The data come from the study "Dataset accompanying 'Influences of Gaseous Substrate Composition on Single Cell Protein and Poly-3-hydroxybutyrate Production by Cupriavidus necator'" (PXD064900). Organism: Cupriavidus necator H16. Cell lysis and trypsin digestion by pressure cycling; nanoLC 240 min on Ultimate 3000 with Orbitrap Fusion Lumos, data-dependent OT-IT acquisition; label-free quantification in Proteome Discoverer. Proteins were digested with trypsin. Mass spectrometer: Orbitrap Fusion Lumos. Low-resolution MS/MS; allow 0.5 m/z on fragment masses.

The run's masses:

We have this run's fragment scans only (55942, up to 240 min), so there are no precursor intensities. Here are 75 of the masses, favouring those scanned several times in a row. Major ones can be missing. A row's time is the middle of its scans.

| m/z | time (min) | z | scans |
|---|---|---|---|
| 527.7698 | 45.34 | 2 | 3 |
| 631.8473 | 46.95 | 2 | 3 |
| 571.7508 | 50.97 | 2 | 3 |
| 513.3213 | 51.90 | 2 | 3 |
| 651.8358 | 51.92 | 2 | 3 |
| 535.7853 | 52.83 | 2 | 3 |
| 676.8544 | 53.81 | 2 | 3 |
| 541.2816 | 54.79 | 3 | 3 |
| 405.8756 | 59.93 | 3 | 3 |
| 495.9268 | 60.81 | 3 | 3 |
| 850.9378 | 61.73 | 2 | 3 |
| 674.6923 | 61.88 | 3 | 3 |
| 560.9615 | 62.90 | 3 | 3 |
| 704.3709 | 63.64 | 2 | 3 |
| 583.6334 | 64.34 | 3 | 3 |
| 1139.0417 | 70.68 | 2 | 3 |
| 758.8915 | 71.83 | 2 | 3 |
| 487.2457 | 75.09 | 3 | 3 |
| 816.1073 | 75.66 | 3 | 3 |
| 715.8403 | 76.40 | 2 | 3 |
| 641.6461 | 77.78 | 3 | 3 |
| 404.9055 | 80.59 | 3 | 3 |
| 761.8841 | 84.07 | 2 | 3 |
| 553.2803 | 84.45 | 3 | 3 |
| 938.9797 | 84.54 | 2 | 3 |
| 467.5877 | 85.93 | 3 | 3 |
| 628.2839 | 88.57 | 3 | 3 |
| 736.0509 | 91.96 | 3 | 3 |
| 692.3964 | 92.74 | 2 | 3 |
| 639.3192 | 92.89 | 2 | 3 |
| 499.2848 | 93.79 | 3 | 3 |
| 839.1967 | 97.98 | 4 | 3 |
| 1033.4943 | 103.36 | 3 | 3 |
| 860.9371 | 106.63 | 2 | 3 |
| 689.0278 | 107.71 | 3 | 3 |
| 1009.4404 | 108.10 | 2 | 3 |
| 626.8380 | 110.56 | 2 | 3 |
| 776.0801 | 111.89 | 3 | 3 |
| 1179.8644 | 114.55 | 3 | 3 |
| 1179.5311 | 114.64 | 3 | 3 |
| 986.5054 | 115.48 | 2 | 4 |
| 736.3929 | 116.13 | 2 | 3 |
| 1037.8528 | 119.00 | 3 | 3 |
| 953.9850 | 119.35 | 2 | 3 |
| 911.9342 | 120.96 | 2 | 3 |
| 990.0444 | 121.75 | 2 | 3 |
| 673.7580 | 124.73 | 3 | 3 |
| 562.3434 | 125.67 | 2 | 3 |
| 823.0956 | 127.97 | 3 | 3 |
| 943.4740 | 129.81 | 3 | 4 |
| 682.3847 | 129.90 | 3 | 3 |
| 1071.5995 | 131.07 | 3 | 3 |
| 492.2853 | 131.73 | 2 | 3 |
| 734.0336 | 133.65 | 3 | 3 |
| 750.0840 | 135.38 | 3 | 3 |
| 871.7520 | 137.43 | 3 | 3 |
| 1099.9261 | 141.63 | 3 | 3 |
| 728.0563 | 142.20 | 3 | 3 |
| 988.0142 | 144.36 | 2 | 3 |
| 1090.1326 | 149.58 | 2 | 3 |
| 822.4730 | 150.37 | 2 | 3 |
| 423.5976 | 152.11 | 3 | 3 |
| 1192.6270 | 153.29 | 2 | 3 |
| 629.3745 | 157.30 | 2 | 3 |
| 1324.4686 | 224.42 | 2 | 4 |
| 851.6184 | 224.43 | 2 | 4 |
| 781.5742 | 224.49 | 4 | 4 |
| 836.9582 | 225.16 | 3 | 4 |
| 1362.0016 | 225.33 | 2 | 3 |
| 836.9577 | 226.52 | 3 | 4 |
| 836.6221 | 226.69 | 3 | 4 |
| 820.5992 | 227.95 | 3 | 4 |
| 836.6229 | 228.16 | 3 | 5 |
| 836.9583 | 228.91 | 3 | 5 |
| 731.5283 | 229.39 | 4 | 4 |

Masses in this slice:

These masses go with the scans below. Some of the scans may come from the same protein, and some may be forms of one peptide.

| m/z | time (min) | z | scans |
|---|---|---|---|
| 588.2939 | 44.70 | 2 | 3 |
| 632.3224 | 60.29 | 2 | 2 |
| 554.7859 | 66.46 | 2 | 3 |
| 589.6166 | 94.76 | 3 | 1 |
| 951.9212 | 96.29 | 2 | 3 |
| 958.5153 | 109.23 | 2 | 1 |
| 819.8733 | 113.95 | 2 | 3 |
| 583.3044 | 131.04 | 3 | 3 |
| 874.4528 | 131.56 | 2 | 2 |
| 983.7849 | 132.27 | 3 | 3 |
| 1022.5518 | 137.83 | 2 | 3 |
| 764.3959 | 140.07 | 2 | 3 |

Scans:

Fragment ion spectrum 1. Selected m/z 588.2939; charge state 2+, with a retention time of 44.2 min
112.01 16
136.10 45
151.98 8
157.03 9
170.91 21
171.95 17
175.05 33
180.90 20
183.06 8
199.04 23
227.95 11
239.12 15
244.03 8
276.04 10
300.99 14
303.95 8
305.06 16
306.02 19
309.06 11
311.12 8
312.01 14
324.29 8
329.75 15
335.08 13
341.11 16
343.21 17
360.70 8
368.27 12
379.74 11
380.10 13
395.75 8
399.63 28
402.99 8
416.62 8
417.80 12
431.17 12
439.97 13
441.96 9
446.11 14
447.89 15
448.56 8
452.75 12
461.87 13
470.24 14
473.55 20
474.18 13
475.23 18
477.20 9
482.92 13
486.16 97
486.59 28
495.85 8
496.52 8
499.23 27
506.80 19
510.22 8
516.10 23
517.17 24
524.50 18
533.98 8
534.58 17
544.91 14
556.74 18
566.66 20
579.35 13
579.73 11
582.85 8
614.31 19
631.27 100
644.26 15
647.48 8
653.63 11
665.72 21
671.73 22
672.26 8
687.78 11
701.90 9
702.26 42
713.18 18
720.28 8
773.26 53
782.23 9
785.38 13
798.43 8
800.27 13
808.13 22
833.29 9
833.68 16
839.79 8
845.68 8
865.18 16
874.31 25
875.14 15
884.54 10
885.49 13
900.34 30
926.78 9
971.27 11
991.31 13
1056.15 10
Ranking: {"FGPTAANSSPAR": 0.99}
Interpreted peaks:
y1-H2O	157.03
y1	175.05
y3	343.21
b4	402.99
a5	446.11
b5	474.18
y10²⁺	486.16
y5	517.17
precursor-H2O²⁺	579.35
y6	631.27
y7	702.26
y8	773.26
b9	833.29
y9	874.31
y9+i	875.14

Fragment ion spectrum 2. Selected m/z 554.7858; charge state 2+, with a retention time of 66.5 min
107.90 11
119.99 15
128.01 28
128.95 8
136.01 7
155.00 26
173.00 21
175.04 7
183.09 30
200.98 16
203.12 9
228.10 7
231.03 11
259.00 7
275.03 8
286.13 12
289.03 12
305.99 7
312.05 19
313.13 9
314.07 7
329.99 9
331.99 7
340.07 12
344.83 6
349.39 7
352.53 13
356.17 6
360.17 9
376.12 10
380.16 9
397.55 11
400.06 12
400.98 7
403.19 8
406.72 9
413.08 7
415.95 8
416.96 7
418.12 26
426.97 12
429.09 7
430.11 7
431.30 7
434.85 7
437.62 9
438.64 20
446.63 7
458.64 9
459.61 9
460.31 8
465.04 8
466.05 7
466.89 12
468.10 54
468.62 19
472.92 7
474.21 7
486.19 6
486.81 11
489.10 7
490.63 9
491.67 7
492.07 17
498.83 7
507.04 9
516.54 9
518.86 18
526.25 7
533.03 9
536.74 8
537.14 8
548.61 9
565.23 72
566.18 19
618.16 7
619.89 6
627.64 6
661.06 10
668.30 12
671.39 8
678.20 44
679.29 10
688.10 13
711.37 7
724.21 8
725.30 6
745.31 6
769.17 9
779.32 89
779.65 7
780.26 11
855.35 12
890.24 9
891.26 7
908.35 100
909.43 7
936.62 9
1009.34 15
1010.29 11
Ranking: {"VTETIFENR": 0.99}
Interpreted peaks:
imm F	119.99
a2	173.00
y1	175.04
b2-H2O	183.09
b2	200.98
y2	289.03
b3-H2O	312.05
b3	329.99
y3-H2O	400.06
b4-H2O	413.08
y3	418.12
b5-H2O	526.25
y4	565.23
y4+i	566.18
y5	678.20
y5+i	679.29
y6	779.32
y7	908.35
y7+i	909.43
y8	1009.34
y8+i	1010.29

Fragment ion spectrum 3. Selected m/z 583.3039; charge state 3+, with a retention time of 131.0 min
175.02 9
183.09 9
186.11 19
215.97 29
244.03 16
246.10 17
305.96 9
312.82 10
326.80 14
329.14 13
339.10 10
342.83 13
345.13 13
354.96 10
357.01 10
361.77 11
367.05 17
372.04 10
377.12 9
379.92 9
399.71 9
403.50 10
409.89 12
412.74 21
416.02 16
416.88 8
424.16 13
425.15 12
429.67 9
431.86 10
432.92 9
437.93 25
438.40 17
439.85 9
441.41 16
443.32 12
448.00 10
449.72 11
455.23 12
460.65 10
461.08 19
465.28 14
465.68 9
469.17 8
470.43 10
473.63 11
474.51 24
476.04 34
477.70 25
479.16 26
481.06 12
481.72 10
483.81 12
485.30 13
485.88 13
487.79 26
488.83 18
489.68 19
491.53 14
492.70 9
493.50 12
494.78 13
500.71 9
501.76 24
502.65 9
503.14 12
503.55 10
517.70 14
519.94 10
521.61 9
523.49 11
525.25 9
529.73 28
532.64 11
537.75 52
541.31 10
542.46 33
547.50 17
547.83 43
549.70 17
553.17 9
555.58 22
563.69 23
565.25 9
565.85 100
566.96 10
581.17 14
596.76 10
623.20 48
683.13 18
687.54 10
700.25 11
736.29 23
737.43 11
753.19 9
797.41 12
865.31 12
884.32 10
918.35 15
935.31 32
Ranking: {"SQIDNAALAQLFTEAR": 0.90}
Interpreted peaks:
y1	175.02
b2	215.97
y2	246.10
b3	329.14
y4	476.04
y5	623.20
b7	700.25
y6	736.29
y6+i	737.43
b9	884.32
y8	935.31

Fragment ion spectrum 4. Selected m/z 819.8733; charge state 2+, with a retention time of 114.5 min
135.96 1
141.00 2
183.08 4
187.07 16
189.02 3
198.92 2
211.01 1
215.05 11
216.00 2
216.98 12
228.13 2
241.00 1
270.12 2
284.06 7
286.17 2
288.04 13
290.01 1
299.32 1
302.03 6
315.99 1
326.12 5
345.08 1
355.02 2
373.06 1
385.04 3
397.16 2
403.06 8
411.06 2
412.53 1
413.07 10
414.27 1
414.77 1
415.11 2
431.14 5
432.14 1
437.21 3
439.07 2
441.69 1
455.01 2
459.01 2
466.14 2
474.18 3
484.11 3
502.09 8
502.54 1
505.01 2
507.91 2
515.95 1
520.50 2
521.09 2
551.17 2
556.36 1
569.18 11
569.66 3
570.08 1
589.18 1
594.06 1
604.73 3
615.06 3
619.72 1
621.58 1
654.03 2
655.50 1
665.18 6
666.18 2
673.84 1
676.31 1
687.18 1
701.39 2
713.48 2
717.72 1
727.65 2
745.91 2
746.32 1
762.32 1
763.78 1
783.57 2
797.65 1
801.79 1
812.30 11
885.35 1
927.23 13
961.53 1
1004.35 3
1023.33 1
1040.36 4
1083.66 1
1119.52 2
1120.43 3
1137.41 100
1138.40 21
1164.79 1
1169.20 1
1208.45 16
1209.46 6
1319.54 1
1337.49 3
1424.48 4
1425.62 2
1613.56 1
Ranking: {"DVSEAPLDFNNFRD": 0.99}
Interpreted peaks:
a2	187.07
b2	215.05
b3-H2O	284.06
b3	302.03
a4	403.06
b4-H2O	413.07
b4-H2O+i	414.27
b4	431.14
b4+i	432.14
y3	437.21
a5	474.18
b5-H2O	484.11
b5	502.09
y4	551.17
y9²⁺	569.18
y10²⁺	604.73
y5	665.18
y5+i	666.18
y6	812.30
y7	927.23
y8	1040.36
y9-H2O	1119.52
y9-NH3	1120.43
y9	1137.41
y9+i	1138.40
y10	1208.45
y10+i	1209.46
y11	1337.49
y12	1424.48
y12+i	1425.62

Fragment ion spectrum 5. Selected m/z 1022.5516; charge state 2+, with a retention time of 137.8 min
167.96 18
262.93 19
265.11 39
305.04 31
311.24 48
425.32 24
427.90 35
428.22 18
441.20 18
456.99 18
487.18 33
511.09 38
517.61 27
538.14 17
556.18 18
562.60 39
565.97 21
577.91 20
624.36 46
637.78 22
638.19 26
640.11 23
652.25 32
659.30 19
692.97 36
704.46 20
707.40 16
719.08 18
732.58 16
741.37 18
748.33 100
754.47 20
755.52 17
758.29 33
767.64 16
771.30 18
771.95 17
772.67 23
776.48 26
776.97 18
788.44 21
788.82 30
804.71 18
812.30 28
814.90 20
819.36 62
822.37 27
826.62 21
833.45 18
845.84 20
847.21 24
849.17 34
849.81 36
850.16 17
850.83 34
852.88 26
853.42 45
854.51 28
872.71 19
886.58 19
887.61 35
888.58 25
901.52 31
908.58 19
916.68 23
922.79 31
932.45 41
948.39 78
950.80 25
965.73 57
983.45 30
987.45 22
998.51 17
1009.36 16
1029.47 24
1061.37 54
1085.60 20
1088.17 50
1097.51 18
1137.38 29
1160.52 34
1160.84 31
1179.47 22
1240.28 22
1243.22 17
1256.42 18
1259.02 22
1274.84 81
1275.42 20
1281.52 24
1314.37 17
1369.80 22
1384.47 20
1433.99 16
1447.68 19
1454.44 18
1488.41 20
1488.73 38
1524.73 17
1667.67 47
Ranking: {"VTLNGADVNVLEAPYELVK": 0.99}
Interpreted peaks:
b4	428.22
b6-H2O	538.14
b6	556.18
y11²⁺	637.78
y6	748.33
y7	819.36
y8	948.39
b10	983.45
y9	1061.37
y10	1160.52
y13	1488.73

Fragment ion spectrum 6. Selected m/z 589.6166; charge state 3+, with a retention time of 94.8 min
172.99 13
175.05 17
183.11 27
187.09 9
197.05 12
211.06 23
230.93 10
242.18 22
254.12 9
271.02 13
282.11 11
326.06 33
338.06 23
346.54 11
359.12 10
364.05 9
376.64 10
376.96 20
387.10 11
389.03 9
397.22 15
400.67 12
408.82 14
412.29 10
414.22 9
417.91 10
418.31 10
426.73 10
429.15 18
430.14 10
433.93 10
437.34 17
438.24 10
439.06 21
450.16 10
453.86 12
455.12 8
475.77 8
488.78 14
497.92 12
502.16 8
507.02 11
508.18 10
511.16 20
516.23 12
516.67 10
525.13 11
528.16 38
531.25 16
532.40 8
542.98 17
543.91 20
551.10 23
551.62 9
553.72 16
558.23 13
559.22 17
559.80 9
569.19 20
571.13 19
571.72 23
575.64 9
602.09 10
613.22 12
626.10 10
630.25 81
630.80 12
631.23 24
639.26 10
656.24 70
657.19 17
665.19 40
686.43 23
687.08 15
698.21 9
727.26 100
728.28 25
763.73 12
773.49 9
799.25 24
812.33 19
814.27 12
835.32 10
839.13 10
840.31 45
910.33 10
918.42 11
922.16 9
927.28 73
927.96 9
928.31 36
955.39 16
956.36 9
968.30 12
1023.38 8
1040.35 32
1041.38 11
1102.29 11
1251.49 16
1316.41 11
Relative to scan 4, the neutral mass is about 128.10 Da heavier. Recurring here: that scan's y4, y5, y6, y7, y8 and y9²⁺. Moved by the same mass: that scan's b4 to 559.22 (b5 here), b5 to 630.25 (b6 here).
Ranking: {"KDVSEAPLDFNNFRD": 0.99}
Interpreted peaks:
b3-NH3	326.06
b7²⁺	364.05
y4	551.10
b10²⁺	551.62
b5	559.22
y9²⁺	569.19
b6-NH3	613.22
b6	630.25
y5	665.19
b7	727.26
b7+i	728.28
y6	812.33
b8	840.31
y7	927.28
b9	955.39
b9+i	956.36
y8	1040.35
y8+i	1041.38

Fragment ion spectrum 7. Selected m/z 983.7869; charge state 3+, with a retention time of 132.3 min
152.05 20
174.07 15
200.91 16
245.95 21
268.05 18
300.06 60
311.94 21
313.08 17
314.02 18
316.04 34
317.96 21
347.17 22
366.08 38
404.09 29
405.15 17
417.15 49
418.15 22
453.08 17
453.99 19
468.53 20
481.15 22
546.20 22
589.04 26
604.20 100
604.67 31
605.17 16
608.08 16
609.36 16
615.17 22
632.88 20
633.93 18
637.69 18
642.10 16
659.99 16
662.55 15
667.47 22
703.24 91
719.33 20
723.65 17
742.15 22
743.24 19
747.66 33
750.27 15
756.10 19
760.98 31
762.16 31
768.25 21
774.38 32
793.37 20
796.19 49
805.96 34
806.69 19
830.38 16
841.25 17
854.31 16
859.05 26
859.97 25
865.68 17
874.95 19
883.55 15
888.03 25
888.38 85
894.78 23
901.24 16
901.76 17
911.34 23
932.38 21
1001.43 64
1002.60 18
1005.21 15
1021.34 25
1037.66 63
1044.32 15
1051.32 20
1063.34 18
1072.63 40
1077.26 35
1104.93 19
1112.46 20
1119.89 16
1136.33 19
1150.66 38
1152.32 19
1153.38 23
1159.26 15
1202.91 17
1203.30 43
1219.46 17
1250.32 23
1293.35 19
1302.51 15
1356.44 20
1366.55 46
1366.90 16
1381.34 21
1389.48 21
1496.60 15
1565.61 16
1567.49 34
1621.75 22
Ranking: {"TSEYPAFPTDM[+15.9949]QAQFM[+15.9949]ALNAVAEGTAR": 0.99}
Interpreted peaks:
y3²⁺	174.07
y2	245.95
b3-H2O	300.06
b3	317.96
y3	347.17
y4	404.09
a4	453.08
b4	481.15
y6	604.20
y7	703.24
b13-H2O²⁺	719.33
y14²⁺	747.66
a7	768.25
y8	774.38
b7	796.19
b15²⁺	865.68
y9	888.38
y10	1001.43
y10+i	1002.60
y11	1072.63
y20²⁺	1077.26
y21²⁺	1150.66
y12	1219.46
b24²⁺	1302.51
a12	1356.44
y13	1366.55
y25²⁺	1381.34
y15 or b14-H2O	1565.61

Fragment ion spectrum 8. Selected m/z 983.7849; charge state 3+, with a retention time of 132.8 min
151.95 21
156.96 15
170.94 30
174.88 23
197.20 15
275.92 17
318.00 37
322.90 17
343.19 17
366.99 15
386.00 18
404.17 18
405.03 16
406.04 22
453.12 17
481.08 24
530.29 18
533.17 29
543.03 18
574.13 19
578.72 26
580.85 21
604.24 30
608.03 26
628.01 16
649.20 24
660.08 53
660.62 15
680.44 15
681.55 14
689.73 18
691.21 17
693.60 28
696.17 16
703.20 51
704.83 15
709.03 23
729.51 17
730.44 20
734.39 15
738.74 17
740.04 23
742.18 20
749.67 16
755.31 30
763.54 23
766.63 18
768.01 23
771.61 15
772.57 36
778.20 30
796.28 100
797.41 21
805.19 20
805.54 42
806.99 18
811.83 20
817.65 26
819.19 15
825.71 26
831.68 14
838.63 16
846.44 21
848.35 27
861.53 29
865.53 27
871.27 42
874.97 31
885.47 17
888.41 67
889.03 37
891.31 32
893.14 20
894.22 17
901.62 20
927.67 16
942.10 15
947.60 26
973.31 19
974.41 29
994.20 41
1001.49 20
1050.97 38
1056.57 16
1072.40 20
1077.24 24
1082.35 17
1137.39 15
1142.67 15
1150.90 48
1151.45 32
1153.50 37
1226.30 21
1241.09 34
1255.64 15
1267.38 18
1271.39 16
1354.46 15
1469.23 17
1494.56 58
Same precursor as scan 7. Recurring here: that scan's b7, y4, y6, y7, y9, y10, y11 and y21²⁺.
Ranking: {"TSEYPAFPTDM[+15.9949]QAQFM[+15.9949]ALNAVAEGTAR": 0.99}
Interpreted peaks:
b2-H2O	170.94
y1	174.88
b3	318.00
y4	404.17
a4	453.12
b4	481.08
y5	533.17
y6	604.24
b6	649.20
y7	703.20
b7-H2O	778.20
b7	796.28
b7+i	797.41
y9	888.41
y10	1001.49
y11	1072.40
y21²⁺	1150.90
y14	1494.56

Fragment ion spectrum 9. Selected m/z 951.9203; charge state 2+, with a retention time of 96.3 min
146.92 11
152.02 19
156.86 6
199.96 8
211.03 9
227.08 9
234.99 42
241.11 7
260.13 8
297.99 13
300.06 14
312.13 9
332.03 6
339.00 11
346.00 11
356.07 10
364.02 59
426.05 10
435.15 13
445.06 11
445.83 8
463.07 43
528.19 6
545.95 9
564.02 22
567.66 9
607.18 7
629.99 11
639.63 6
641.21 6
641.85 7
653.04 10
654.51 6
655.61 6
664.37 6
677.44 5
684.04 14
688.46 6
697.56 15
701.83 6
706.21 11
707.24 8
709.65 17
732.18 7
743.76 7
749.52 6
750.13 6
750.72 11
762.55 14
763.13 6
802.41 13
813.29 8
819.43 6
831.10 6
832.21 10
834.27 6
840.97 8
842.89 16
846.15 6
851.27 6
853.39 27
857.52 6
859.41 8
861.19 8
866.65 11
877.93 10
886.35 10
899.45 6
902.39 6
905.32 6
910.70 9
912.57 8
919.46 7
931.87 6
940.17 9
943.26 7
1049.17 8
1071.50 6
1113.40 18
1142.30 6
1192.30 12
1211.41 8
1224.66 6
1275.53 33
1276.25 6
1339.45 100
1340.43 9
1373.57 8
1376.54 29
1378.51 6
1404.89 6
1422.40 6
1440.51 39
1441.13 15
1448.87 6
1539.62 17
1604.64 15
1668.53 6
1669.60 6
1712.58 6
Ranking: {"SM[+15.9949]EVTPEEM[+15.9949]LDDAYLK": 0.99}
Interpreted peaks:
y1	146.92
b2	234.99
y2	260.13
b3-H2O	346.00
b3	364.02
a4	435.15
b4-H2O	445.06
b4	463.07
b5	564.02
y6-H2O	706.21
y9	1113.40
y11	1339.45
y11+i	1340.43
y12	1440.51
y13	1539.62
y14	1668.53
y14+i	1669.60

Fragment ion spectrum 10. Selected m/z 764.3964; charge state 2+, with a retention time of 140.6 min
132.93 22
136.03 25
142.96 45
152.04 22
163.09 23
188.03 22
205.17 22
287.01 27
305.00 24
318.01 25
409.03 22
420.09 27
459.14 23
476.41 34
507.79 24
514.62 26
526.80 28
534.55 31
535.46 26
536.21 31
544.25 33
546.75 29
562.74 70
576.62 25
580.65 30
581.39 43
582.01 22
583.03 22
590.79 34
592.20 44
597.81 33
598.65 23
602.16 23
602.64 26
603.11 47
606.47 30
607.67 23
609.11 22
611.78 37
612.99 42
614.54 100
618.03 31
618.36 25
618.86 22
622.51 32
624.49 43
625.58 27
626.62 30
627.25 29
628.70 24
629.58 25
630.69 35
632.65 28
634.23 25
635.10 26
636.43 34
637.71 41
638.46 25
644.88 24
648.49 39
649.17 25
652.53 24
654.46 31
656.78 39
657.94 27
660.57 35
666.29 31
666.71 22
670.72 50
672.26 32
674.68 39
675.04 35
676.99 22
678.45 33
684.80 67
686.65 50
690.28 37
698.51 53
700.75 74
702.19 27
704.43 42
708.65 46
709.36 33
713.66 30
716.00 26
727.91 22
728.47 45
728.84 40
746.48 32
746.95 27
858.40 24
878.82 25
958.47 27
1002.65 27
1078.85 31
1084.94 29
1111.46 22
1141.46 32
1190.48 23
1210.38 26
Ranking: not identified

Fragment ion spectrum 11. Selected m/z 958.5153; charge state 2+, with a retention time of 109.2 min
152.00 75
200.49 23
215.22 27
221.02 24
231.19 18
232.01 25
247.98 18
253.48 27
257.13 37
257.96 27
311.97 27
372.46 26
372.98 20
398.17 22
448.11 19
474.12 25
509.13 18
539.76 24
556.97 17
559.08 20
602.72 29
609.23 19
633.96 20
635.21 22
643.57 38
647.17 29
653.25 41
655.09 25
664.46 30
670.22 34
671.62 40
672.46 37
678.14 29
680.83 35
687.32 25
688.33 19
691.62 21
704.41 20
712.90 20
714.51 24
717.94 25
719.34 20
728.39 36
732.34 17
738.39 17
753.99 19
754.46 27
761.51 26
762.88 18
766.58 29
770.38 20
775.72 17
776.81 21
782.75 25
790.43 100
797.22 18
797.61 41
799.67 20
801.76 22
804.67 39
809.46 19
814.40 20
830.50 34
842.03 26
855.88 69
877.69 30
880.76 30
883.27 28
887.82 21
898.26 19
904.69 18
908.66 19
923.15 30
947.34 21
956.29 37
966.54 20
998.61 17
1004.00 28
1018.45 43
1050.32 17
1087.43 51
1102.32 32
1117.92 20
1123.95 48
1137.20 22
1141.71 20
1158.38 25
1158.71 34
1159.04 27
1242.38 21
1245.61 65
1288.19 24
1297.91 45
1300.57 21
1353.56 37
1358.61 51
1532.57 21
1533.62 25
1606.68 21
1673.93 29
Ranking: {"TSQQLLSAGTPGGILYGPR": 0.65}
Interpreted peaks:
y4-H2O	474.12
b6-H2O	653.25
y8-H2O	814.40
y11	1087.43
y12	1158.71
y13	1245.61
y14	1358.61

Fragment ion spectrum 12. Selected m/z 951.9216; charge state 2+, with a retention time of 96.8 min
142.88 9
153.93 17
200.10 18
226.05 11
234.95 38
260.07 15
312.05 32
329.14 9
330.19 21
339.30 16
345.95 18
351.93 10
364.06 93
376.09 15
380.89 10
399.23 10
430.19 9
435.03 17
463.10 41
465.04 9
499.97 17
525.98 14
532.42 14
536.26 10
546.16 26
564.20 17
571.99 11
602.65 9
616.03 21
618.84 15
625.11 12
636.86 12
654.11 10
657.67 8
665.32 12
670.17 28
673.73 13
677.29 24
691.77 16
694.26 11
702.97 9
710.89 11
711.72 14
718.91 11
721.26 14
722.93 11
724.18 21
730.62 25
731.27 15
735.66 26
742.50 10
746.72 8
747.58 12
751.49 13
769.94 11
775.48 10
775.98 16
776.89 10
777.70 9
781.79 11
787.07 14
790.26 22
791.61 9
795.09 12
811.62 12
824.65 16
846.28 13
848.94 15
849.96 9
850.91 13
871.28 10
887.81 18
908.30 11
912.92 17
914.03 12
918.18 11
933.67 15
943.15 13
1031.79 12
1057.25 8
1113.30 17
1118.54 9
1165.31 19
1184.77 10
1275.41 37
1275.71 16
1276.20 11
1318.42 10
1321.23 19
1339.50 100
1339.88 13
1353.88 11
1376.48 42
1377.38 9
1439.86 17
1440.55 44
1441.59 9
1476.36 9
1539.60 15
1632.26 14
The same precursor as scan 9. Recurring here: that scan's b3, b4, b5, y2, y9, y11, y12 and y13.
Ranking: {"SM[+15.9949]EVTPEEM[+15.9949]LDDAYLK": 0.99}
Interpreted peaks:
b2	234.95
y2	260.07
b3-H2O	345.95
b3	364.06
a4	435.03
b4	463.10
b5-H2O	546.16
b5	564.20
y11²⁺	670.17
y6	724.18
b7	790.26
y15²⁺	908.30
y9	1113.30
y11	1339.50
y12	1440.55
y12+i	1441.59
y13	1539.60

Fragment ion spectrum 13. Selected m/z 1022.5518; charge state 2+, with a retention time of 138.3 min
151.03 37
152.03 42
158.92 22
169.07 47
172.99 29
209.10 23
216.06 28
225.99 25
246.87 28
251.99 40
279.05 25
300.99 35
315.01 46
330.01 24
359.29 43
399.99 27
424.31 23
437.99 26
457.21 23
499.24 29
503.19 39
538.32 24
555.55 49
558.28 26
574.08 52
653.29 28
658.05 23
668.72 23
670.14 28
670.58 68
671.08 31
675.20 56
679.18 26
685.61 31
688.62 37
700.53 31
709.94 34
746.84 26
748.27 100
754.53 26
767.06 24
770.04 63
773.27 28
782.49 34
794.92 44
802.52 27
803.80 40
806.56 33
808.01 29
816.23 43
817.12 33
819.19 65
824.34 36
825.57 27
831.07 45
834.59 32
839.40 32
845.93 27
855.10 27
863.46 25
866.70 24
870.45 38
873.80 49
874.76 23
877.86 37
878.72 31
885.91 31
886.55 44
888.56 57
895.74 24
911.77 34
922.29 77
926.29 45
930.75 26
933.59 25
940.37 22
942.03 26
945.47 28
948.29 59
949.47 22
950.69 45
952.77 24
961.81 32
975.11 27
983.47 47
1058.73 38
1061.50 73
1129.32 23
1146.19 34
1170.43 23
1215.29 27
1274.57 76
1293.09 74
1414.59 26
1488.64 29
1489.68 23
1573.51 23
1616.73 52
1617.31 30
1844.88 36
Same precursor as scan 5. The peaks in common include that scan's b10, y6, y7, y8, y9 and y13.
Ranking: {"VTLNGADVNVLEAPYELVK": 0.99}
Interpreted peaks:
a2	172.99
y3	359.29
a5	457.21
b6-H2O	538.32
b7-H2O	653.29
b7	671.08
y6	748.27
y7	819.19
y17²⁺	922.29
y8	948.29
y8+i	949.47
b10	983.47
y9	1061.50
y11	1274.57
y13	1488.64
y13+i	1489.68
y15	1616.73

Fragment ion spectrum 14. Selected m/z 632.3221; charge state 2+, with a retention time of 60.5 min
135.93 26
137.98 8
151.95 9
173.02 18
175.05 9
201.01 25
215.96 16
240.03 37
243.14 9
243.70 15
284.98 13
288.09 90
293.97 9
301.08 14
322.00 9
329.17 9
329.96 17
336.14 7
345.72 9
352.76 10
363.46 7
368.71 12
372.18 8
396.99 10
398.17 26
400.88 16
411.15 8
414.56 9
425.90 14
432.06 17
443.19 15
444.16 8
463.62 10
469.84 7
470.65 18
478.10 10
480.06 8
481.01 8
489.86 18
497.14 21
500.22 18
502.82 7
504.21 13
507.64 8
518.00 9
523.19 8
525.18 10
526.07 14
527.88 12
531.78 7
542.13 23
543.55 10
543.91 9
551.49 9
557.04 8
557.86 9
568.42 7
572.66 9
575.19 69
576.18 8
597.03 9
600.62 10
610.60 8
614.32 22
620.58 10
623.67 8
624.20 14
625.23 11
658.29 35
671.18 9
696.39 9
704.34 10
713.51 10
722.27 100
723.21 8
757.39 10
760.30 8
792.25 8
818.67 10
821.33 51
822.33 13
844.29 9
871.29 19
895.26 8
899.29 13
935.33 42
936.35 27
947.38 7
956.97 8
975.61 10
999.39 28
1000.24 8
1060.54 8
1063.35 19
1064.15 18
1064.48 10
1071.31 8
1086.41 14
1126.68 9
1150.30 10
Ranking: {"LSGANVM[+15.9949]ATDLR": 0.99}
Interpreted peaks:
a2	173.02
y1	175.05
b2	201.01
b3-H2O	240.03
y2	288.09
a4	301.08
b4	329.17
y7²⁺	411.15
b5	443.19
y4	504.21
y10-H2O²⁺	523.19
b6-NH3	525.18
b6	542.13
y5	575.19
y5+i	576.18
b7-H2O	671.18
y6	722.27
y6+i	723.21
b8	760.30
y7	821.33
y7+i	822.33
b9-NH3	844.29
y8	935.33
y8+i	936.35
y10	1063.35
b11-H2O	1071.31
y11	1150.30

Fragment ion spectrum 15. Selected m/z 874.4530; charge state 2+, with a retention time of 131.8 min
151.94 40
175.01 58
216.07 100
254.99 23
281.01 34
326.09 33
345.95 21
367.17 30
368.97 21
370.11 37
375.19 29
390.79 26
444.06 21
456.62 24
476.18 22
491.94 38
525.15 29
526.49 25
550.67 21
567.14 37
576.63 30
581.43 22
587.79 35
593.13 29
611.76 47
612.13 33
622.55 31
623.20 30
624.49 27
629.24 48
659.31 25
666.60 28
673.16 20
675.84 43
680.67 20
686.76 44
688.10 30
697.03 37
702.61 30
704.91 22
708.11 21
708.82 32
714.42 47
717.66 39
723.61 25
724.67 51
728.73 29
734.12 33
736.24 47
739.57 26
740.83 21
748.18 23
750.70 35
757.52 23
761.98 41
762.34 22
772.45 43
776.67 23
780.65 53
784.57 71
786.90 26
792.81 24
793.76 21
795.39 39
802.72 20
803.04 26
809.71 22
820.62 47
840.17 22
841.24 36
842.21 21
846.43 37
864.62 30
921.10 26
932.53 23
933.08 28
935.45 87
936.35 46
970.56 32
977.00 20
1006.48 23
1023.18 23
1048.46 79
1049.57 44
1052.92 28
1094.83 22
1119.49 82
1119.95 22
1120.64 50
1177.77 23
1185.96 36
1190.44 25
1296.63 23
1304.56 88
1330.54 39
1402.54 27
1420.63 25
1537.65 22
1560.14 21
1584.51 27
The same neutral mass as scan 3, at another charge. Recurring here: that scan's b2, y1, y4, y5, y6 and y8.
Ranking: {"SQIDNAALAQLFTEAR": 0.99}
Interpreted peaks:
y1	175.01
b2	216.07
y3	375.19
b4	444.06
y4	476.18
b6-NH3	612.13
y5	623.20
b6	629.24
y6	736.24
y8	935.45
y8+i	936.35
y9	1048.46
y9+i	1049.57
y10	1119.49
y11	1190.44
y12	1304.56

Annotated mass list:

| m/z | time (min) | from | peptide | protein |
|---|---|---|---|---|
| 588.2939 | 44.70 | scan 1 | FGPTAANSSPAR | nfnB1 |
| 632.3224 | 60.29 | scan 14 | LSGANVM[+15.9949]ATDLR | murA |
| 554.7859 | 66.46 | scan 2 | VTETIFENR | murA |
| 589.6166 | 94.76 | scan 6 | KDVSEAPLDFNNFRD | H16_A3060 |
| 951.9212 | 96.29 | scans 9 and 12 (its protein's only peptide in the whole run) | SM[+15.9949]EVTPEEM[+15.9949]LDDAYLK | ggt2b (rests on one peptide) |
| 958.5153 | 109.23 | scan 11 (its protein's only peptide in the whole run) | TSQQLLSAGTPGGILYGPR (uncertain) | Lipoprotein (Q0K4M2), if the peptide is right (rests on one peptide) |
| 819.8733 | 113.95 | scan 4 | DVSEAPLDFNNFRD | H16_A3060 |
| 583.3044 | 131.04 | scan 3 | SQIDNAALAQLFTEAR | nfnB1 |
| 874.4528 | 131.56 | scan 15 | SQIDNAALAQLFTEAR | nfnB1 |
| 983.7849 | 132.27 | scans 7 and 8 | TSEYPAFPTDM[+15.9949]QAQFM[+15.9949]ALNAVAEGTAR | murA |
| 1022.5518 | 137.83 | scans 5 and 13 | VTLNGADVNVLEAPYELVK | murA |
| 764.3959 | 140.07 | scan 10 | unassigned | - |

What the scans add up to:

- Scans 1, 3 and 15: 2 peptides of Putative NADH dehydrogenase/NAD(P)H nitroreductase H16_A1142 (nfnB1, Q0KCI8). These scans cover residues 2-17 and 41-52 of its 195 residues.
- Scans 2, 5, 7, 8, 13 and 14: 4 peptides of UDP-N-acetylglucosamine 1-carboxyvinyltransferase (murA, Q0K685). These scans cover residues 71-89, 295-330 and 359-370 of its 416 residues.
- Scans 4 and 6: 2 peptides of Nucleotide-binding protein H16_A3060 (H16_A3060, Q0K786). These scans cover residues 147-161 of its 161 residues.